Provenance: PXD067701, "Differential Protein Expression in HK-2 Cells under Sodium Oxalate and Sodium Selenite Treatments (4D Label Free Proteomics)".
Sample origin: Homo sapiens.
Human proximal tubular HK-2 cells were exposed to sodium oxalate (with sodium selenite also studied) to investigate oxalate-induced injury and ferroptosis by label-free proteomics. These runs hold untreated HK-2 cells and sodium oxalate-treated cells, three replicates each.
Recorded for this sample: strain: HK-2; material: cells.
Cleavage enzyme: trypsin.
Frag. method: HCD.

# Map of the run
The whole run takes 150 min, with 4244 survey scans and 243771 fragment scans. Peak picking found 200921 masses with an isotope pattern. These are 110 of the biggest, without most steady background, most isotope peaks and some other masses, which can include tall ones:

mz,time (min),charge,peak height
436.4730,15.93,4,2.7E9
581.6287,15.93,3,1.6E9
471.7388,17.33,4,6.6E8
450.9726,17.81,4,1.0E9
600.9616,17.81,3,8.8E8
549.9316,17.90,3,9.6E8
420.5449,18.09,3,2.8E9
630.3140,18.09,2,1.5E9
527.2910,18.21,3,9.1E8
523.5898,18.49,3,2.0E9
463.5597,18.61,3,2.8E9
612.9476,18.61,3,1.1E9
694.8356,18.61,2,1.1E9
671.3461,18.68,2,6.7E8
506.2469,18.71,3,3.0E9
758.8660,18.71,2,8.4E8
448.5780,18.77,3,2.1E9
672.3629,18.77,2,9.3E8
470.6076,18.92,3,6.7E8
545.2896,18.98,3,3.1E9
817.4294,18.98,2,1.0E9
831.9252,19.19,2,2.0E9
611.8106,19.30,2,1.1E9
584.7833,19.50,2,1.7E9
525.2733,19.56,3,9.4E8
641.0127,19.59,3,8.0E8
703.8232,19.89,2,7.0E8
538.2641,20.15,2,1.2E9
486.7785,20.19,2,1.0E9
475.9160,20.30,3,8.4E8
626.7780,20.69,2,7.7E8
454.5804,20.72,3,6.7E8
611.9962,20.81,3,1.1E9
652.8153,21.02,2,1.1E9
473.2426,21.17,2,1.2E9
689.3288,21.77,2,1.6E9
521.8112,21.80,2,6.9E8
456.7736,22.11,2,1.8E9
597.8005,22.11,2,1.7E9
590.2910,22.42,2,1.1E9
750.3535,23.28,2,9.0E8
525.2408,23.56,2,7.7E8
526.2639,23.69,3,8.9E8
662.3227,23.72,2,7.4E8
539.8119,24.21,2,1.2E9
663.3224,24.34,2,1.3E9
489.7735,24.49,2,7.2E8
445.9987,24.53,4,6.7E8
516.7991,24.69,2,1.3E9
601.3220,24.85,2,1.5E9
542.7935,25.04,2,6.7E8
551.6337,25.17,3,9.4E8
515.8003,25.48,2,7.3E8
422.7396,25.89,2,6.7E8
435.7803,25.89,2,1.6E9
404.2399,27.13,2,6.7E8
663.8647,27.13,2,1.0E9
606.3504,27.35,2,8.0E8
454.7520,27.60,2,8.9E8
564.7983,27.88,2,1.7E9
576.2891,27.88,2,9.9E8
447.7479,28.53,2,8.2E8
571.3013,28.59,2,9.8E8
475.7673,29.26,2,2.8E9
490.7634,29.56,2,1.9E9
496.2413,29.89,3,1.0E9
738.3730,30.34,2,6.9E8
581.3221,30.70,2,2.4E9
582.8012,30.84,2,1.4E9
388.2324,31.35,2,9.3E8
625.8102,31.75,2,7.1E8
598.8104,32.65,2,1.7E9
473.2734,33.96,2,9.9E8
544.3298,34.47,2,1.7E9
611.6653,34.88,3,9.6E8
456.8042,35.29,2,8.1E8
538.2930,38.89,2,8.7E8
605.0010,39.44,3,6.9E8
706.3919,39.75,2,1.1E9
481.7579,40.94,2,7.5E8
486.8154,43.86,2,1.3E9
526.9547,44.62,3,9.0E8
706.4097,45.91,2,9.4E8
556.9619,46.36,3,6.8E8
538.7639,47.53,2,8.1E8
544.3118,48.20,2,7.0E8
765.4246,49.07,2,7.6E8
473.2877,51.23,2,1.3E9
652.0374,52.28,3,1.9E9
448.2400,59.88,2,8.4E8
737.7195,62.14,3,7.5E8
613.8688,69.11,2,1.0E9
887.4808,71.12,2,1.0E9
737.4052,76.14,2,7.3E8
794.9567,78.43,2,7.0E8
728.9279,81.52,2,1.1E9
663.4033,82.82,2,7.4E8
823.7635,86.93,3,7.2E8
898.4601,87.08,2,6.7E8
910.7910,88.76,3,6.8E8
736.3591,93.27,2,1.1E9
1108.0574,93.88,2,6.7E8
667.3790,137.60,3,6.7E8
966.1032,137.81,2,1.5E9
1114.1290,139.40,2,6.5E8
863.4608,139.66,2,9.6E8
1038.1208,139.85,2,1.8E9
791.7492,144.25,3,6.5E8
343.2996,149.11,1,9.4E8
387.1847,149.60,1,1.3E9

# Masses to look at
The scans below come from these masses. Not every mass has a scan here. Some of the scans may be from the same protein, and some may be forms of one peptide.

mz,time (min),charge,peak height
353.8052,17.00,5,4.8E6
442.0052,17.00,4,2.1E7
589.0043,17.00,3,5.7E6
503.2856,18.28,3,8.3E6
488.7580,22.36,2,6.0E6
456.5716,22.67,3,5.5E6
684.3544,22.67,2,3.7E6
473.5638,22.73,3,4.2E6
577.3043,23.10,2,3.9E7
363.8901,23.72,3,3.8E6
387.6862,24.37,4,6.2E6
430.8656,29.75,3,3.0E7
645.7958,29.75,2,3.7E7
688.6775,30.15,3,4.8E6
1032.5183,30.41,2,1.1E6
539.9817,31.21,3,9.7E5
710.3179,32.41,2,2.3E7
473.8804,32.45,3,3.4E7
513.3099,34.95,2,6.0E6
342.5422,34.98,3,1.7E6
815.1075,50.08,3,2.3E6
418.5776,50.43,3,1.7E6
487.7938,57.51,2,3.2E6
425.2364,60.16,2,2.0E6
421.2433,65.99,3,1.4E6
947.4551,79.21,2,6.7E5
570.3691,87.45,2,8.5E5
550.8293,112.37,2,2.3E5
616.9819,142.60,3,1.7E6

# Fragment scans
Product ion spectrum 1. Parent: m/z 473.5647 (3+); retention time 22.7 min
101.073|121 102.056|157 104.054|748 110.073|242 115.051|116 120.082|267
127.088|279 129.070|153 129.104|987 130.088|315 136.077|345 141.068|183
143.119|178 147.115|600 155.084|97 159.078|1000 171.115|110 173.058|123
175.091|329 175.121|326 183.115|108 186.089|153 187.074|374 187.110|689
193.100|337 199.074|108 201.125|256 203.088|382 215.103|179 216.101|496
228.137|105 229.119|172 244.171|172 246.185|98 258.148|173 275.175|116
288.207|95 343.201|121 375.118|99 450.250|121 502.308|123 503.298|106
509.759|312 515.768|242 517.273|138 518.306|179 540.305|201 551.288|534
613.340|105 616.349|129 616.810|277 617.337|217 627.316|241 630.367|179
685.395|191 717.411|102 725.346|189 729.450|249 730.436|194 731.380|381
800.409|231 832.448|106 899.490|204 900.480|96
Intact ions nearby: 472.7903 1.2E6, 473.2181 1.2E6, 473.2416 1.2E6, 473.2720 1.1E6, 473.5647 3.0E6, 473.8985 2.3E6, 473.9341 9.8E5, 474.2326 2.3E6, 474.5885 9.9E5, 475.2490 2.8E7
Best hit: DAMAMVDHC[Carbamidomethyl]LKK - very high
Fragment matches: [(159.078, "a2"), (129.104, "y1-H2O"), (104.054, "imm(M)"), (147.115, "y1"), (551.288, "y9^2+"), (187.074, "b2"), (130.088, "y1-NH3"), (616.810, "y10^2+"), (110.073, "imm(H)"), (515.768, "y8^2+"), (899.490, "y7"), (685.395, "y5"), (343.201, "y5^2+"), (450.250, "y7^2+")]

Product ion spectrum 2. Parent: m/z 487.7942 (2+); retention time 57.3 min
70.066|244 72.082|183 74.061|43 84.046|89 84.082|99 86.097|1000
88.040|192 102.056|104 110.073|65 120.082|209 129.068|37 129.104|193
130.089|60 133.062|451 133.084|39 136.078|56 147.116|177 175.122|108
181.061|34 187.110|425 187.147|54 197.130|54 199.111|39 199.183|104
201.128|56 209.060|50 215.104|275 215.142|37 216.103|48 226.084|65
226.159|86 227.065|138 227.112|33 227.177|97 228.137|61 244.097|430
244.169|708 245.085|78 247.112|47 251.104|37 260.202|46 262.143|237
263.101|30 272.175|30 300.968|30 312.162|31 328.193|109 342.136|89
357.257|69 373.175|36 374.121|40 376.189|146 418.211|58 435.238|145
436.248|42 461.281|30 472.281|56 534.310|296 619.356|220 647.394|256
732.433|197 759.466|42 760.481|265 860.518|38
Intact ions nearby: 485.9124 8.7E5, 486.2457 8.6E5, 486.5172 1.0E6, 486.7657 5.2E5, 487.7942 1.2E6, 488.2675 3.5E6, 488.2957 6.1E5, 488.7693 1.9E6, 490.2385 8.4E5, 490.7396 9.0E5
Best hit: DVLIVPYR - high
Fragment matches: [(86.097, "imm(L/I)"), (187.110, "a2"), (534.310, "y4"), (215.104, "b2"), (760.481, "y6"), (647.394, "y5"), (70.066, "imm(P)"), (88.040, "a1"), (72.082, "imm(V)"), (435.238, "y3"), (328.193, "b3"), (175.122, "y1"), (199.183, "internal LI-CO"), (227.177, "internal LI"), (418.211, "y3-NH3"), (136.078, "imm(Y)"), (197.130, "internal VP")]

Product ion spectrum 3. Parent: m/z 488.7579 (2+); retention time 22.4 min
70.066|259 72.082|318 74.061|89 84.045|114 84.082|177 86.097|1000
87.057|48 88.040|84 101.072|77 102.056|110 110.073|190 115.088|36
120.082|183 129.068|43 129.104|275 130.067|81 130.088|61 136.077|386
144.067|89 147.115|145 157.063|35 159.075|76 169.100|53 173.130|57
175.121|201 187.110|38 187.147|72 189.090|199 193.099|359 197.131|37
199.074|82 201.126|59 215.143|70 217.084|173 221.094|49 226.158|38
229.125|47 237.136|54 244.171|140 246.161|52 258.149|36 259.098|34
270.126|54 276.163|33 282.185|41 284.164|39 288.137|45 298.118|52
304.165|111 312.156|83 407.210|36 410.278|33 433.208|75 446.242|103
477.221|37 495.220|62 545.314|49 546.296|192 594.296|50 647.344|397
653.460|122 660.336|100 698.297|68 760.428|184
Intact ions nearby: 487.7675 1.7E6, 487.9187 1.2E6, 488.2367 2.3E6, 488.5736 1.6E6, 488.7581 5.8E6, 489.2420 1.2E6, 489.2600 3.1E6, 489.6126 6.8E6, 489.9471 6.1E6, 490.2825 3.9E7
Best hit: DTLTLEER - very high
Fragment matches: [(86.097, "imm(L/I)"), (647.344, "y5"), (175.121, "y1"), (189.090, "a2"), (546.296, "y4"), (760.428, "y6"), (217.084, "b2"), (84.045, "imm(E-H2O)"), (304.165, "y2"), (102.056, "imm(E)"), (74.061, "imm(T)"), (88.040, "a1"), (312.156, "b3-H2O"), (199.074, "b2-H2O"), (433.208, "y3")]

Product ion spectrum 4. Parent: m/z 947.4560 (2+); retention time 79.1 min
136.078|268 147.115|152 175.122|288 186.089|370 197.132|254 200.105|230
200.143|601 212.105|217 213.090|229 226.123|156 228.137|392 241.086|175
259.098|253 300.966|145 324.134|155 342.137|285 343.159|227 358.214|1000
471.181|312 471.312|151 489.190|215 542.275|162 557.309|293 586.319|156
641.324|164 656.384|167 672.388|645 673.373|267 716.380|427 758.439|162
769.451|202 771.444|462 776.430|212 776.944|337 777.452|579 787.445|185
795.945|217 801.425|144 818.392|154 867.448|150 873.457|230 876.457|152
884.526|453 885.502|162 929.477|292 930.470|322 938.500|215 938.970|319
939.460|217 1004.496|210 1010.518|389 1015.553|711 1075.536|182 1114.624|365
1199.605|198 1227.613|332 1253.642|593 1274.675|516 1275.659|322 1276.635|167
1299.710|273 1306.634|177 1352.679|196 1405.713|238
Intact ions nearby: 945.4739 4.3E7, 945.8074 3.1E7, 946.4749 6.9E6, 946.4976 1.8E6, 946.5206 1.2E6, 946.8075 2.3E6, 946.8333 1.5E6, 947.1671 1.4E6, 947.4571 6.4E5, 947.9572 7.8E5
Best hit: ETEEMC[Carbamidomethyl]VMLVSNLPNK - very high
Fragment matches: [(358.214, "y3"), (1015.553, "y9"), (672.388, "y6"), (1274.675, "y11"), (771.444, "y7"), (884.526, "y8"), (1114.624, "y10"), (471.181, "b4-H2O"), (342.137, "b3-H2O"), (1405.713, "y12"), (213.090, "b2-H2O"), (489.190, "b4"), (147.115, "y1")]

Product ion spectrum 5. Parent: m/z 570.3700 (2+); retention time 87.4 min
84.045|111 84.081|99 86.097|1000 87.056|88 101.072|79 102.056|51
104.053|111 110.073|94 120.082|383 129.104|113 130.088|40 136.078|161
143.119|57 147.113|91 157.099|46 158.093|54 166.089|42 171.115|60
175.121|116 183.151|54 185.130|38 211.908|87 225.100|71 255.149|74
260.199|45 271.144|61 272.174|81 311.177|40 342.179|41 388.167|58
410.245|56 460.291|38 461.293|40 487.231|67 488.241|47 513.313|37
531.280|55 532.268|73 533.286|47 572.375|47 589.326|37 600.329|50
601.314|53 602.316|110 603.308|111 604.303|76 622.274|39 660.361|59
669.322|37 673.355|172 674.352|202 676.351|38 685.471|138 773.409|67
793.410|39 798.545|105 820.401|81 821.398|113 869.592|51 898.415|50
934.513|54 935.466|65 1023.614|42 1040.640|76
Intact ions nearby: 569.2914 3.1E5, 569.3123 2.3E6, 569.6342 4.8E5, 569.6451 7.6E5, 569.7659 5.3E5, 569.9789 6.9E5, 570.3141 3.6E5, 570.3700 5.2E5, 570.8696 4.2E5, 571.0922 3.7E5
Best hit: VGNALLNVVLK - very high
Fragment matches: [(86.097, "imm(L/I)"), (685.471, "y6"), (129.104, "a2"), (798.545, "y7"), (84.081, "imm(K-NH3)"), (147.113, "y1"), (87.056, "imm(N)"), (1040.640, "y10"), (271.144, "b3"), (869.592, "y8"), (572.375, "y5"), (157.099, "b2"), (260.199, "y2"), (1023.614, "y10-NH3"), (342.179, "b4"), (130.088, "y1-NH3")]

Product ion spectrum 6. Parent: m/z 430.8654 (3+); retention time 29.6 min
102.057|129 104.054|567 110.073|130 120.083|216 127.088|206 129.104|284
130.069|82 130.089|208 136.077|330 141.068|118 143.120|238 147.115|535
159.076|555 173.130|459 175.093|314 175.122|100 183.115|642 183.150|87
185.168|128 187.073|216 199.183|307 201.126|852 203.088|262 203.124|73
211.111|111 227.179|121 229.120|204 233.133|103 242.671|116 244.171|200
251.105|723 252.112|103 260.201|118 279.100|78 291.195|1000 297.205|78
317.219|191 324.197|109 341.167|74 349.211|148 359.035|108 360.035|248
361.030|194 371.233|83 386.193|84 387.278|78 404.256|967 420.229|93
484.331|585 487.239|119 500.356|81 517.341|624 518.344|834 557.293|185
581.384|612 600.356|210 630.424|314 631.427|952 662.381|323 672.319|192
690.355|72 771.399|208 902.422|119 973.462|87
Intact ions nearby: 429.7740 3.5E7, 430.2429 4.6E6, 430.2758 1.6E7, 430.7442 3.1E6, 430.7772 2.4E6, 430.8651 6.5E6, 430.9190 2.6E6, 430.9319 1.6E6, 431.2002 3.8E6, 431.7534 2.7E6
Against scan 1, this peptide measures about 128.10 Da lighter. Recurring here: scan 1's b2 and y1. Moved by the same mass, divided by the ion's charge: scan 1's y5 to 557.293 (y4 here), y7 to 771.399 (y6 here), y7^2+ to 386.193 (y6^2+ here), y9^2+ to 487.239 (y8^2+ here).
Best hit: DAMAMVDHC[Carbamidomethyl]LK - very high
Fragment matches: [(104.054, "imm(M)"), (159.076, "a2"), (147.115, "y1"), (129.104, "y1-H2O"), (187.073, "b2"), (771.399, "y6"), (130.089, "y1-NH3"), (672.319, "y5"), (557.293, "y4"), (110.073, "imm(H)"), (487.239, "y8^2+"), (902.422, "y7"), (260.201, "y2"), (420.229, "y3"), (973.462, "y8"), (386.193, "y6^2+")]

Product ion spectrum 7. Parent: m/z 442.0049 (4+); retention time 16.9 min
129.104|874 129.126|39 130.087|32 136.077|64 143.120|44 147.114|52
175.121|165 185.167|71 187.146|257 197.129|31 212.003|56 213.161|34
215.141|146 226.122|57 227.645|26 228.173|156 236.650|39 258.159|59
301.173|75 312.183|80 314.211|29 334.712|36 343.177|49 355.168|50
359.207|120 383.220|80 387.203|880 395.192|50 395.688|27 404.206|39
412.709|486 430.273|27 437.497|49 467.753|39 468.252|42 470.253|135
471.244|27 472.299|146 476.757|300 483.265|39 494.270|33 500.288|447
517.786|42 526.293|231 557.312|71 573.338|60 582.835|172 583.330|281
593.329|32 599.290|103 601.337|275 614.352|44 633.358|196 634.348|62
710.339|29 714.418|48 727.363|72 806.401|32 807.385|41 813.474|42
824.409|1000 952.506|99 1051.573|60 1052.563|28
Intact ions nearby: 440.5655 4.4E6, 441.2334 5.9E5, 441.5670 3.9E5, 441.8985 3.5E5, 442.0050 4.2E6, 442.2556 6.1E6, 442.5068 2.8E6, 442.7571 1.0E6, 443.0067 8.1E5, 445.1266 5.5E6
Best hit: RTEITIVKPQESAHR - very high
Fragment matches: [(824.409, "y7"), (387.203, "b3"), (412.709, "y7^2+"), (500.288, "b4"), (476.757, "y8^2+"), (583.330, "b5-H2O"), (601.337, "b5"), (187.146, "internal IT-CO"), (526.293, "y9^2+"), (633.358, "y11^2+"), (582.835, "y10^2+"), (175.121, "y1"), (228.173, "internal VK"), (215.141, "internal IT"), (470.253, "y4"), (359.207, "a3"), (599.290, "y5"), (952.506, "y8"), (312.183, "y2"), (383.220, "y3"), (301.173, "b5^2+"), (727.363, "y6"), (185.167, "internal IV-CO"), (1051.573, "y9"), (573.338, "a5"), (258.159, "b2"), (226.122, "internal PQ"), (355.168, "internal PQE"), (437.497, "prec-H2O^4+"), (714.418, "b6"), (468.252, "y8-H2O^2+ isotope"), (807.385, "y7-NH3"), (467.753, "y8-H2O^2+"), (483.265, "b4-NH3"), (213.161, "internal IV"), (806.401, "y7-H2O"), (197.129, "internal IT-H2O"), (314.211, "internal TIV")]

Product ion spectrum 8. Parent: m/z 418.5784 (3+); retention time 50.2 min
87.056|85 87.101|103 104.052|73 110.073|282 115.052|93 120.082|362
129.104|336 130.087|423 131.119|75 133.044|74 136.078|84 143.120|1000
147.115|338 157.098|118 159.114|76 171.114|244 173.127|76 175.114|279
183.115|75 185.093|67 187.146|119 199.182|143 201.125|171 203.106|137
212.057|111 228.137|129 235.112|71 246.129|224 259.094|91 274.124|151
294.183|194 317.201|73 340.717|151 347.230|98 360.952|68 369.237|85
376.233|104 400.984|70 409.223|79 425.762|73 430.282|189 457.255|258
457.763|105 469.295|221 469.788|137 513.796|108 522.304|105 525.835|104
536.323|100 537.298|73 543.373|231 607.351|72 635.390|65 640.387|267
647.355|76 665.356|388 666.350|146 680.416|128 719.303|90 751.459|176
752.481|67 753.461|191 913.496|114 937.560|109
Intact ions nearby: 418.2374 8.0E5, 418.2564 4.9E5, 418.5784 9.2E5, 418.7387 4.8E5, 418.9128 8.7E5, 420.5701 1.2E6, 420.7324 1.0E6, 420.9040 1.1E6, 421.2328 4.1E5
Best hit: GGLIC[Carbamidomethyl]LGHVSLK - very high
Fragment matches: [(130.087, "y1-NH3"), (147.115, "y1"), (129.104, "y1-H2O"), (110.073, "imm(H)"), (640.387, "y6"), (457.255, "y8^2+"), (753.461, "y7"), (228.137, "b3"), (913.496, "y8"), (513.796, "y9^2+"), (347.230, "y3"), (115.052, "b2"), (87.056, "a2"), (133.044, "imm(C(cam))")]

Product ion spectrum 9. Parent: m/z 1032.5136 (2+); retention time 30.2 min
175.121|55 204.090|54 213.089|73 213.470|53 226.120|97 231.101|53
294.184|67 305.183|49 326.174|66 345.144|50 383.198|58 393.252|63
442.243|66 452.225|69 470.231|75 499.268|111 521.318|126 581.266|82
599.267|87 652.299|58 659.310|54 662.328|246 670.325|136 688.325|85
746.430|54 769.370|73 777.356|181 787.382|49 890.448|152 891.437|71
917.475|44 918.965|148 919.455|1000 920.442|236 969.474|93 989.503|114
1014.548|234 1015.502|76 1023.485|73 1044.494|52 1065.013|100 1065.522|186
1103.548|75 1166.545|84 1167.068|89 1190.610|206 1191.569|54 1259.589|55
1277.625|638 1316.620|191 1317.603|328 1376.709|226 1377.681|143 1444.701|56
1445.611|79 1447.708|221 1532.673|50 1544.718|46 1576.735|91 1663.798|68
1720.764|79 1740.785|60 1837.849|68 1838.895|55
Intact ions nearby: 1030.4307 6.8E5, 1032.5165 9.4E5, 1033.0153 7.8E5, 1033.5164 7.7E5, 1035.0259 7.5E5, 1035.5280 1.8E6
Best hit: ETLGSEAVSSNVIDYGHASK - very high
Fragment matches: [(1277.625, "y12"), (662.328, "y6"), (1447.708, "y14"), (777.356, "y7"), (890.448, "y8"), (989.503, "y9"), (499.268, "y5"), (1576.735, "y15"), (599.267, "b6-H2O"), (688.325, "b7"), (1103.548, "y10"), (470.231, "b5-H2O"), (1023.485, "prec-H2O^2+"), (213.089, "b2-H2O"), (769.370, "b8-H2O"), (1663.798, "y16"), (326.174, "b3-H2O"), (442.243, "y4"), (383.198, "b4-H2O"), (1259.589, "y12-H2O"), (231.101, "b2"), (345.144, "internal GSEA"), (305.183, "y3"), (787.382, "b8")]

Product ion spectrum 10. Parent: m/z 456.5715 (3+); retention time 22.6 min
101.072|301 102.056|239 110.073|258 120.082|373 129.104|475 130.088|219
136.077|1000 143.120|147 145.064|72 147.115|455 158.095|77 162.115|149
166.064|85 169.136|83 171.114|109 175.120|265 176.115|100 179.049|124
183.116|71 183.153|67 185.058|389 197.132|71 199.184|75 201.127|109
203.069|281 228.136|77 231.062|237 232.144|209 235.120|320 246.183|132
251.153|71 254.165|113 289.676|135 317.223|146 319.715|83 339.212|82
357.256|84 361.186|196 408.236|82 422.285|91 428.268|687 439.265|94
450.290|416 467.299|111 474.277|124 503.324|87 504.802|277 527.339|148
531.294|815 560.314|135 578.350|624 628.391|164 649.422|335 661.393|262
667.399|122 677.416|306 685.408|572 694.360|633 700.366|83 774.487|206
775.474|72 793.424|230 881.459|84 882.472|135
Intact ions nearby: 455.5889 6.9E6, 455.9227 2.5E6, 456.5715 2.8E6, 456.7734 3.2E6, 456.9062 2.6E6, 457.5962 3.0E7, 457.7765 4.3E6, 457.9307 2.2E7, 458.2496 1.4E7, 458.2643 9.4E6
Best hit: DDEPHISASVAVK - very high
Fragment matches: [(129.104, "y1-H2O"), (147.115, "y1"), (203.069, "a2"), (504.802, "y10^2+"), (661.393, "y7"), (110.073, "imm(H)"), (102.056, "imm(E)"), (231.062, "b2"), (130.088, "y1-NH3"), (774.487, "y8"), (317.223, "y3"), (560.314, "y11-H2O^2+"), (246.183, "y2"), (503.324, "y5")]

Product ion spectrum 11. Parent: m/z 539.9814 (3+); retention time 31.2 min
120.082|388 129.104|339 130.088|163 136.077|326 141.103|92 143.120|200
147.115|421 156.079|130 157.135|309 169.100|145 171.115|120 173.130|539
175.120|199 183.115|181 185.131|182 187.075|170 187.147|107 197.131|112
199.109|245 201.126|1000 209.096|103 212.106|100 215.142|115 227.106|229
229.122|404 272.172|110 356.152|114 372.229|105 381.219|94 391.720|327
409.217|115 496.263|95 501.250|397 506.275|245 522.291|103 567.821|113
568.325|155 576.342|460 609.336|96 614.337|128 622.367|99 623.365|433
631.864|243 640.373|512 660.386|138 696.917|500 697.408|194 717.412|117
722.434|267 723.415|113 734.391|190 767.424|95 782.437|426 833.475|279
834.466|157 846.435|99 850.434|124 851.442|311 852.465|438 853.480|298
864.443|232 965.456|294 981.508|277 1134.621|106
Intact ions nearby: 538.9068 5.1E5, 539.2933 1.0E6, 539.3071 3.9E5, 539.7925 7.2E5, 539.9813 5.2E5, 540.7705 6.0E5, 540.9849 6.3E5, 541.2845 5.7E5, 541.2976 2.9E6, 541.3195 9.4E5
Best hit: SILAVSDVSSSKPSIK - low
Fragment matches: [(201.126, "b2"), (173.130, "a2"), (147.115, "y1"), (129.104, "y1-H2O"), (833.475, "y8"), (183.115, "b2-H2O"), (130.088, "y1-NH3"), (1134.621, "y11"), (767.424, "b8-H2O")]

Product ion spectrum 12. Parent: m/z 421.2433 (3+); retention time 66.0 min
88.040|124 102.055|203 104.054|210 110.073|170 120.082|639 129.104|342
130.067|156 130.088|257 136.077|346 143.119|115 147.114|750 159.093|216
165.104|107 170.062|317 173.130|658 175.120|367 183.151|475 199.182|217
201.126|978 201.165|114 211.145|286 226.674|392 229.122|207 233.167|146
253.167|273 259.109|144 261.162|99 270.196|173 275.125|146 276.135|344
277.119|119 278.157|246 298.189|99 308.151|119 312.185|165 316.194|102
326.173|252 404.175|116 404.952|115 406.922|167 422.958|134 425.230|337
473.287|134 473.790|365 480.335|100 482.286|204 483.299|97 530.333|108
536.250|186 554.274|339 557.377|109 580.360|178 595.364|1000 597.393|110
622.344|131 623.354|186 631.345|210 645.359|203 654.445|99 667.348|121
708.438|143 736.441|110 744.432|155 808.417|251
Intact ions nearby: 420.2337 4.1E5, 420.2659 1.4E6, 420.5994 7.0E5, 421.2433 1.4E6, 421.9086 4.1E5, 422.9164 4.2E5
Best hit: LRPLDIEFMK - moderate; alternatively LRPLDLEFMK - very low
The I/L forms fit the peaks equally well.
Fragment matches for the leading candidate: [(595.364, "b5"), (147.114, "y1"), (120.082, "imm(F)"), (175.120, "b3-H2O^2+"), (129.104, "y1-H2O"), (554.274, "y4"), (425.230, "y3"), (253.167, "b2-NH3"), (130.088, "y1-NH3"), (326.173, "internal PLD"), (278.157, "y2"), (104.054, "imm(M)"), (102.055, "imm(E)"), (270.196, "b2"), (88.040, "imm(D)"), (667.348, "y5"), (480.335, "b4"), (298.189, "b5^2+")]

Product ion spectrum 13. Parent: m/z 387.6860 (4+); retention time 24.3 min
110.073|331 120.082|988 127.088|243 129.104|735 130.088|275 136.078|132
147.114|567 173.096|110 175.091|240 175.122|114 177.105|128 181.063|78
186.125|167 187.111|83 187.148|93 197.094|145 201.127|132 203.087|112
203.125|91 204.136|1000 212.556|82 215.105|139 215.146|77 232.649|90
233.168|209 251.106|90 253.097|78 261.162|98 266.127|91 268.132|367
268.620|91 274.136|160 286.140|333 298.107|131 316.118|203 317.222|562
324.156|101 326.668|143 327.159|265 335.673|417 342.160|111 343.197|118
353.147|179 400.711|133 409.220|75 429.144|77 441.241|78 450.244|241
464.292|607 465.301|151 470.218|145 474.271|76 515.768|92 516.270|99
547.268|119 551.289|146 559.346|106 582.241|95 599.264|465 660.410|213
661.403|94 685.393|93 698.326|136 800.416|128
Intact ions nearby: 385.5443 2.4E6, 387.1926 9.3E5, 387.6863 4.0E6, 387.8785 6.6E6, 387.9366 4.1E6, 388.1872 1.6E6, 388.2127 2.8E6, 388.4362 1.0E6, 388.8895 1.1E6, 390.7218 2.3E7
Relative to scan 1, the neutral mass is about 129.04 Da heavier. The peaks in common include scan 1's y1, y5, y5^2+, y7^2+, y8^2+ and y9^2+. Moved by the same mass: scan 1's b2 to 316.118 (b3 here).
Best hit: EDAMAMVDHC[Carbamidomethyl]LKK - very high
Fragment matches: [(129.104, "y1-H2O"), (147.114, "y1"), (110.073, "imm(H)"), (130.088, "y1-NH3"), (450.244, "y7^2+"), (316.118, "b3"), (551.289, "y9^2+"), (326.668, "y11^4+"), (400.711, "y6^2+"), (298.107, "b3-H2O"), (800.416, "y6"), (343.197, "y5^2+"), (516.270, "y8^2+ isotope"), (685.393, "y5"), (515.768, "y8^2+"), (441.241, "y7-H2O^2+"), (429.144, "b4-H2O")]

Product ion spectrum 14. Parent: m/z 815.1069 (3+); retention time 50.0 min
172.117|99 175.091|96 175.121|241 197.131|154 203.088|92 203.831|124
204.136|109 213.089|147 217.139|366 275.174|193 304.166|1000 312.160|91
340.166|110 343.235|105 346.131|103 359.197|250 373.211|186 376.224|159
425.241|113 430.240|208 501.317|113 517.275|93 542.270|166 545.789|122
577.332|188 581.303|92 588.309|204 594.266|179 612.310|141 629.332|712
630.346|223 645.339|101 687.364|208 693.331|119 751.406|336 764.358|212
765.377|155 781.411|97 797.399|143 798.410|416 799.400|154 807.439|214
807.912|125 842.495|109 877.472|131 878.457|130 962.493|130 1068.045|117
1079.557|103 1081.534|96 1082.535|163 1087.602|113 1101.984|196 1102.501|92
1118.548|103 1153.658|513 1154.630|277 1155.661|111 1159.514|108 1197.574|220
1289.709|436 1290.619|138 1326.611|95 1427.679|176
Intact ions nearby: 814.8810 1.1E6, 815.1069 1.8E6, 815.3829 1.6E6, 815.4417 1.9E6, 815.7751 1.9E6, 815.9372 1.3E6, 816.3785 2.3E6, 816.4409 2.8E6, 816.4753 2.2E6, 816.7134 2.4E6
Best hit: VPLPSADAPNQAEPDVLVEKPEK - high
Fragment matches: [(1153.658, "y10"), (798.410, "y14^2+"), (751.406, "b8"), (630.346, "y5"), (577.332, "y10^2+"), (373.211, "y3"), (197.131, "b2"), (1290.619, "b13"), (962.493, "b10"), (842.495, "y7")]

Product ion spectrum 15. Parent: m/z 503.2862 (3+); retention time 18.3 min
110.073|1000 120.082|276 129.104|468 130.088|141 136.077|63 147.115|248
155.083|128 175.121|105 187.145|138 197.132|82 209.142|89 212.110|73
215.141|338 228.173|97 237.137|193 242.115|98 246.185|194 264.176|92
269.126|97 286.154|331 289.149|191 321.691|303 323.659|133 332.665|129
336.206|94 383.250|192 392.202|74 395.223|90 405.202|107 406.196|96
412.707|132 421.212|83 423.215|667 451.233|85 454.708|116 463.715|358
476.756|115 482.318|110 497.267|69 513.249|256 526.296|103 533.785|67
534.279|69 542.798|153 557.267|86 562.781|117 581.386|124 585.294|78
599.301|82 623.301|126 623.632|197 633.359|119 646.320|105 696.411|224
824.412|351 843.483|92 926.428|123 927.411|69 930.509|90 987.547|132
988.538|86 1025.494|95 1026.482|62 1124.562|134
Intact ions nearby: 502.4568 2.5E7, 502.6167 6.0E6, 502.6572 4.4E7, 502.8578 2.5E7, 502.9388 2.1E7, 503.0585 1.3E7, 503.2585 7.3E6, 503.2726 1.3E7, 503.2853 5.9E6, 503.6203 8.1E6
Compared with scan 7, the neutral mass is about 257.15 Da lighter. The peaks in common include that scan's y1, y5, y7, y7^2+, y8^2+, y9^2+ and y11^2+.
Best hit: EITIVKPQESAHR - moderate
Fragment matches: [(110.073, "imm(H)"), (824.412, "y7"), (215.141, "a2"), (412.707, "y7^2+"), (633.359, "y11^2+"), (476.756, "y8^2+"), (175.121, "y1"), (526.296, "y9^2+"), (599.301, "y5"), (497.267, "prec-H2O^3+")]

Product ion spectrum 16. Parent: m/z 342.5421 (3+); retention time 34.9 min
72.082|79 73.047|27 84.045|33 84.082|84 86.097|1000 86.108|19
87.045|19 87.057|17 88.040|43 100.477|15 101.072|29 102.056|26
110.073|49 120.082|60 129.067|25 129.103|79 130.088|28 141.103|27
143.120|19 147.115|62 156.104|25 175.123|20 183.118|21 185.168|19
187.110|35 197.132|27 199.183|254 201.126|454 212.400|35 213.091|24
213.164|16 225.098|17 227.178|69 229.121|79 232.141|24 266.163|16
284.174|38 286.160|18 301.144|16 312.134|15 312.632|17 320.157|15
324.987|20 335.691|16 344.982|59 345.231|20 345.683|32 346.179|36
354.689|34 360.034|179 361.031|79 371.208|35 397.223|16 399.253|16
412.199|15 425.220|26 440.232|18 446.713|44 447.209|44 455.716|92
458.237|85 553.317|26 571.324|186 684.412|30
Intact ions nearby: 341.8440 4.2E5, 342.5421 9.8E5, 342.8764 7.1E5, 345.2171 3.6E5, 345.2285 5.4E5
Best hit: DILILSSHK - very high
Fragment matches: [(86.097, "imm(L/I)"), (201.126, "a2"), (199.183, "internal IL-CO"), (571.324, "y5"), (458.237, "y4"), (84.082, "imm(K-NH3)"), (229.121, "b2"), (129.103, "y1-H2O"), (227.178, "internal IL"), (147.115, "y1"), (110.073, "imm(H)"), (88.040, "a1"), (284.174, "y2"), (371.208, "y3"), (684.412, "y6"), (130.088, "y1-NH3"), (553.317, "y5-H2O"), (425.220, "internal LSSH"), (440.232, "y4-H2O"), (225.098, "internal SH"), (266.163, "y2-H2O"), (399.253, "y7^2+"), (312.134, "internal SSH")]

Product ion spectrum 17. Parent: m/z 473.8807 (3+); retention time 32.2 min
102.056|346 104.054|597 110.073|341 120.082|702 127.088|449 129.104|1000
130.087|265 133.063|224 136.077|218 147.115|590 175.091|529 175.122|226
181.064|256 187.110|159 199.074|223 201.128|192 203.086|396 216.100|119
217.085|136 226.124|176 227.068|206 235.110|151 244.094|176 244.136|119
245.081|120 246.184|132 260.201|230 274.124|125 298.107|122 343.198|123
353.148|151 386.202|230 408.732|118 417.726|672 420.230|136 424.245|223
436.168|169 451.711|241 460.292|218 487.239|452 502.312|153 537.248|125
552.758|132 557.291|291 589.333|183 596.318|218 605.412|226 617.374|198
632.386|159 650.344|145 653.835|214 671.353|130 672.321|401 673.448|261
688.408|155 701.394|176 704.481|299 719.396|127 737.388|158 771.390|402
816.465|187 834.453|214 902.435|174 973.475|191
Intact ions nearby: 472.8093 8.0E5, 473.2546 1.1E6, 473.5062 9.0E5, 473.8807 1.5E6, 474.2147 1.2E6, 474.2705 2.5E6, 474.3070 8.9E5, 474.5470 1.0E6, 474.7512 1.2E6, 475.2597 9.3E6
Compared with scan 13, this peptide measures about 128.09 Da lighter. Recurring here: that scan's y1. Shifted by that mass, divided by the ion's charge: scan 13's y5 to 557.291 (y4 here), y6 to 672.321 (y5 here), y7^2+ to 386.202 (y6^2+ here), y8^2+ to 451.711 (y7^2+ here), y9^2+ to 487.239 (y8^2+ here).
Best hit: EDAMAMVDHC[Carbamidomethyl]LK - very high
Fragment matches: [(129.104, "y1-H2O"), (104.054, "imm(M)"), (147.115, "y1"), (487.239, "y8^2+"), (771.390, "y6"), (672.321, "y5"), (102.056, "a1"), (110.073, "imm(H)"), (557.291, "y4"), (130.087, "y1-NH3"), (451.711, "y7^2+"), (260.201, "y2"), (386.202, "y6^2+"), (227.068, "b2-H2O"), (973.475, "y8"), (902.435, "y7"), (217.085, "a2"), (420.230, "y3"), (552.758, "y9^2+"), (274.124, "internal AMA"), (298.107, "b3-H2O"), (245.081, "b2")]

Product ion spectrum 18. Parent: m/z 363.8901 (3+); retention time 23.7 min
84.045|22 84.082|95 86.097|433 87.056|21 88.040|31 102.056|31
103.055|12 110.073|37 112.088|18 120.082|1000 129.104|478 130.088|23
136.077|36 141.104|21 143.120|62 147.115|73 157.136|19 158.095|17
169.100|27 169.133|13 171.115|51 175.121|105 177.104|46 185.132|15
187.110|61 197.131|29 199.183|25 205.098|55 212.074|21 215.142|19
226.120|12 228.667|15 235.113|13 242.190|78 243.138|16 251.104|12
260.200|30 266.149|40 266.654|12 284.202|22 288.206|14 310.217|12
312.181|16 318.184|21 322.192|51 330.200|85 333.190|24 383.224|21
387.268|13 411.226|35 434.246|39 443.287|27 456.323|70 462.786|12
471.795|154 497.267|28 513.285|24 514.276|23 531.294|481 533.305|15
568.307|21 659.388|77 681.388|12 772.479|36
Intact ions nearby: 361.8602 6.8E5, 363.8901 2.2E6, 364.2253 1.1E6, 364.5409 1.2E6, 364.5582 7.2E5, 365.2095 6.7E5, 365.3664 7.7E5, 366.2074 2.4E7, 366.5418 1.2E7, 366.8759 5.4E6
Best hit: FGLLKPTSAR - very high
Fragment matches: [(120.082, "imm(F)"), (531.294, "y5"), (86.097, "imm(L/I)"), (471.795, "y9^2+"), (175.121, "y1"), (84.082, "imm(K-NH3)"), (330.200, "y6^2+"), (242.190, "internal LK"), (659.388, "y6"), (143.120, "internal GL-CO"), (205.098, "b2"), (171.115, "internal GL"), (177.104, "a2"), (266.149, "y5^2+"), (434.246, "y4"), (772.479, "y7"), (443.287, "y8^2+"), (513.285, "y5-H2O"), (333.190, "y3"), (514.276, "y5-NH3"), (284.202, "internal GLL"), (318.184, "b3"), (112.088, "imm(R-NH3)"), (158.095, "y1-NH3"), (462.786, "y9-H2O^2+")]

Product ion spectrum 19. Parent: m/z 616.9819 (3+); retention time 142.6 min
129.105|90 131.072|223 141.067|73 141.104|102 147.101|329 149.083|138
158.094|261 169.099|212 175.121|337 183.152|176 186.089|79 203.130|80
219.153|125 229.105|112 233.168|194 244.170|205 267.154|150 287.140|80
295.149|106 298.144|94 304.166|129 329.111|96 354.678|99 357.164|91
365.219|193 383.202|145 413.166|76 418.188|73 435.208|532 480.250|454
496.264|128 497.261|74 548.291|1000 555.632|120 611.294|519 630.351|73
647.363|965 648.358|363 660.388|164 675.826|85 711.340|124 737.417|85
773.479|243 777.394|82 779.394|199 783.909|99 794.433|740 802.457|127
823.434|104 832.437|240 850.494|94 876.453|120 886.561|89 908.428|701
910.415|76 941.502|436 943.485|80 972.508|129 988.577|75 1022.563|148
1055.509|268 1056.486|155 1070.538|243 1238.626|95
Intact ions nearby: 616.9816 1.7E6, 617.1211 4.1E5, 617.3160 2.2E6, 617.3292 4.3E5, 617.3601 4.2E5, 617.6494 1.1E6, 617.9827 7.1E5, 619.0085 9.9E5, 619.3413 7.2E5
Best hit: MPPAVDPAEFFVLMER - very high
Fragment matches: [(548.291, "y4"), (647.363, "y5"), (794.433, "y6"), (908.428, "b9"), (435.208, "y3"), (611.294, "b6"), (480.250, "internal PPAVD"), (941.502, "y7"), (175.121, "y1"), (1055.509, "b10"), (158.094, "y1-NH3"), (1070.538, "y8"), (169.099, "internal PA"), (267.154, "internal FF-CO"), (304.166, "y2"), (496.264, "b5"), (229.105, "b2"), (295.149, "internal FF"), (141.104, "internal PA-CO"), (298.144, "internal PAE"), (287.140, "y2-NH3")]

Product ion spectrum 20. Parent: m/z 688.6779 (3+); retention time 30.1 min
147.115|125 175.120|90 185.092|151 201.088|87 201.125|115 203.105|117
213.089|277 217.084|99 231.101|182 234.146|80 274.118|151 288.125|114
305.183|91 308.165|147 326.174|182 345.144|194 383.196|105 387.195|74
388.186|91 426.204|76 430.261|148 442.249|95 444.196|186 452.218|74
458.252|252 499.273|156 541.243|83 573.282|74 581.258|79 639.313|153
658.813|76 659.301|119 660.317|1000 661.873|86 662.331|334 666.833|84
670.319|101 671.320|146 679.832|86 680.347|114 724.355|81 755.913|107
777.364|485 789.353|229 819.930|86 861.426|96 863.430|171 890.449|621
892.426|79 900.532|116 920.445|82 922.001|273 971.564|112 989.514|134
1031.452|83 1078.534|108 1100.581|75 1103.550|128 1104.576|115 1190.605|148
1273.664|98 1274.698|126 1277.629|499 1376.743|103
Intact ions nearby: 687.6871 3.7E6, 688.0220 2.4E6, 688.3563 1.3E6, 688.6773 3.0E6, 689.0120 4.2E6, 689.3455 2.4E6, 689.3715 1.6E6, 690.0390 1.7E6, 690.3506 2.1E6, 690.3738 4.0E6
Same neutral mass as scan 9, in a different charge state and at about the same time. The peaks in common include that scan's y4, y5, y6, y7, y8, y9, y10 and y12.
Best hit: ETLGSEAVSSNVIDYGHASK - very high
Fragment matches: [(890.449, "y8"), (1277.629, "y12"), (777.364, "y7"), (662.331, "y6"), (213.089, "b2-H2O"), (345.144, "internal GSEA"), (231.101, "b2"), (326.174, "b3-H2O"), (499.273, "y5"), (639.313, "y12^2+"), (1190.605, "y11"), (989.514, "y9"), (1103.550, "y10"), (147.115, "y1"), (203.105, "a2"), (680.347, "y13-NH3^2+"), (383.196, "b4-H2O"), (670.319, "b7-H2O"), (442.249, "y4"), (388.186, "internal VSSN"), (305.183, "y3"), (679.832, "y13-H2O^2+"), (724.355, "y14^2+"), (234.146, "y2")]

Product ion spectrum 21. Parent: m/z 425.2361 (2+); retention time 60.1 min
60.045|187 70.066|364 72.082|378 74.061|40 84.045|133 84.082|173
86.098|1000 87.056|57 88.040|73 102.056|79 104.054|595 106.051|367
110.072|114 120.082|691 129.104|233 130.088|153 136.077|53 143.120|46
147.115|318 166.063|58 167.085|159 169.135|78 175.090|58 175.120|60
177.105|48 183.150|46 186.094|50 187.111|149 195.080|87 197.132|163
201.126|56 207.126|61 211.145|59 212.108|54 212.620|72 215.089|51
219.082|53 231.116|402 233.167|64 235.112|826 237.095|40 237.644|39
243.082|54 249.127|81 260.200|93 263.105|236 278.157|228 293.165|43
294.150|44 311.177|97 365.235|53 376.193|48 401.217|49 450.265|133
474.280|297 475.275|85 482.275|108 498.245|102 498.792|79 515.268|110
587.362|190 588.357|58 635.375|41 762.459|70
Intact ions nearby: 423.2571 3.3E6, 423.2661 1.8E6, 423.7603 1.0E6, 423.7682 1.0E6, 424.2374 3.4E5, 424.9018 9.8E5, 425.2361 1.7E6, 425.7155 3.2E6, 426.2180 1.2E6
Best hit: DFLPVMK - moderate
Fragment matches: [(86.098, "imm(L/I)"), (235.112, "a2"), (120.082, "imm(F)"), (104.054, "imm(M)"), (72.082, "imm(V)"), (70.066, "imm(P)"), (147.115, "y1"), (474.280, "y4"), (263.105, "b2"), (129.104, "y1-H2O"), (278.157, "y2"), (587.362, "y5"), (84.082, "imm(K-NH3)"), (197.132, "internal PV"), (130.088, "y1-NH3"), (169.135, "internal PV-CO"), (88.040, "a1"), (211.145, "internal LP"), (376.193, "b3"), (183.150, "internal LP-CO"), (237.644, "y4^2+")]

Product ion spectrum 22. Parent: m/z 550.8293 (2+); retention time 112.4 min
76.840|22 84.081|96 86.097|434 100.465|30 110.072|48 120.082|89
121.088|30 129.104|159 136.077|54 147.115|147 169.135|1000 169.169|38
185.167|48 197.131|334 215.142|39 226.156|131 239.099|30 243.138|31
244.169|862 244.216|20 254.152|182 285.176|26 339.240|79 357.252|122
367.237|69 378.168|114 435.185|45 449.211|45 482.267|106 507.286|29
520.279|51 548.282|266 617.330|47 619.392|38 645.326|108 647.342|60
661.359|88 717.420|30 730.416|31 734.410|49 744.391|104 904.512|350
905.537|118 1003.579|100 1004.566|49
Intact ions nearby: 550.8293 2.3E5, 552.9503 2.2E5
Best hit: PVGIDYVIPK - very high
Fragment matches: [(169.135, "a2"), (244.169, "y2"), (86.097, "imm(L/I)"), (904.512, "y8"), (197.131, "b2"), (254.152, "b3"), (129.104, "y1-H2O"), (147.115, "y1"), (226.156, "a3"), (357.252, "y3"), (378.168, "internal DYV"), (645.326, "b6"), (482.267, "b5"), (744.391, "b7"), (1003.579, "y9"), (84.081, "imm(K-NH3)"), (339.240, "y3-H2O"), (367.237, "b4"), (136.077, "imm(Y)"), (734.410, "y6"), (617.330, "a6"), (619.392, "y5")]

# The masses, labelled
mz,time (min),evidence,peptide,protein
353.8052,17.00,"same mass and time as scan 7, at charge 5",RTEITIVKPQESAHR,SEPTIN9
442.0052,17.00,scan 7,RTEITIVKPQESAHR,SEPTIN9
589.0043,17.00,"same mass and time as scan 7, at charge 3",RTEITIVKPQESAHR,SEPTIN9
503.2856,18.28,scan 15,EITIVKPQESAHR (uncertain),"SEPTIN9, if the peptide is right"
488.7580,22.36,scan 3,DTLTLEER,SEPTIN9
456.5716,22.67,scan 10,DDEPHISASVAVK,ZNF638
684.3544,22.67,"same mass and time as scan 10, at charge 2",DDEPHISASVAVK,ZNF638
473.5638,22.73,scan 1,DAMAMVDHC[Carbamidomethyl]LKK,MATR3
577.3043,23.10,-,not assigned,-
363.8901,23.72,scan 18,FGLLKPTSAR,ZNF638
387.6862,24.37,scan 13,EDAMAMVDHC[Carbamidomethyl]LKK,MATR3
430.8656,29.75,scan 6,DAMAMVDHC[Carbamidomethyl]LK,MATR3
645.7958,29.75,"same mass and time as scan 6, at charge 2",DAMAMVDHC[Carbamidomethyl]LK,MATR3
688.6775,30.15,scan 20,ETLGSEAVSSNVIDYGHASK,ZNF638
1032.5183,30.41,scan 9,ETLGSEAVSSNVIDYGHASK,ZNF638
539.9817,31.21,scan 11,SILAVSDVSSSKPSIK (only a guess),"ZNF638, if the peptide is right"
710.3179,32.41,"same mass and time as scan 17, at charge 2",EDAMAMVDHC[Carbamidomethyl]LK,MATR3
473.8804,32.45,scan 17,EDAMAMVDHC[Carbamidomethyl]LK,MATR3
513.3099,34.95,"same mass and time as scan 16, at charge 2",DILILSSHK,ZNF638
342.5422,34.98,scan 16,DILILSSHK,ZNF638
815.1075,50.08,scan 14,VPLPSADAPNQAEPDVLVEKPEK,PDZD8
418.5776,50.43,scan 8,GGLIC[Carbamidomethyl]LGHVSLK,PDZD8
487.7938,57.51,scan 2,DVLIVPYR,ZNF638
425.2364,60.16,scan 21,DFLPVMK (uncertain),"MED23, if the peptide is right"
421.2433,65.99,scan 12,LRPLDIEFMK (I or L uncertain),SEPTIN9 (or a close relative)
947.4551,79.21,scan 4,ETEEMC[Carbamidomethyl]VMLVSNLPNK,ZNF638
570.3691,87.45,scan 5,VGNALLNVVLK,MED23
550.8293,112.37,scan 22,PVGIDYVIPK,MATR3
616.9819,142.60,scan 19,MPPAVDPAEFFVLMER,MRPS26

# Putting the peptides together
- Scans 1, 6, 13, 17 and 22: 5 peptides of Matrin-3 (MATR3, P43243). These scans cover residues 543-555 and 789-798 of its 847 residues.
- Scans 2, 4, 9, 10, 16, 18 and 20: 6 peptides of Zinc finger protein 638 (ZNF638, Q14966). These scans cover residues 105-117, 197-216, 705-712, 900-915, 934-942 and 1437-1446 of its 1978 residues. Scan 11 may belong here too.
- Scans 3, 7 and 12: 3 peptides of Septin-9 (SEPTIN9, Q9UHD8). These scans cover residues 149-163, 422-431 and 447-454 of its 586 residues. 1 of the peptides could also come from a close relative. Scan 15 may belong here too.
- Scans 8 and 14: 2 peptides of PDZ domain-containing protein 8 (PDZD8, Q8NEN9). These scans cover residues 599-621 and 724-735 of its 1154 residues.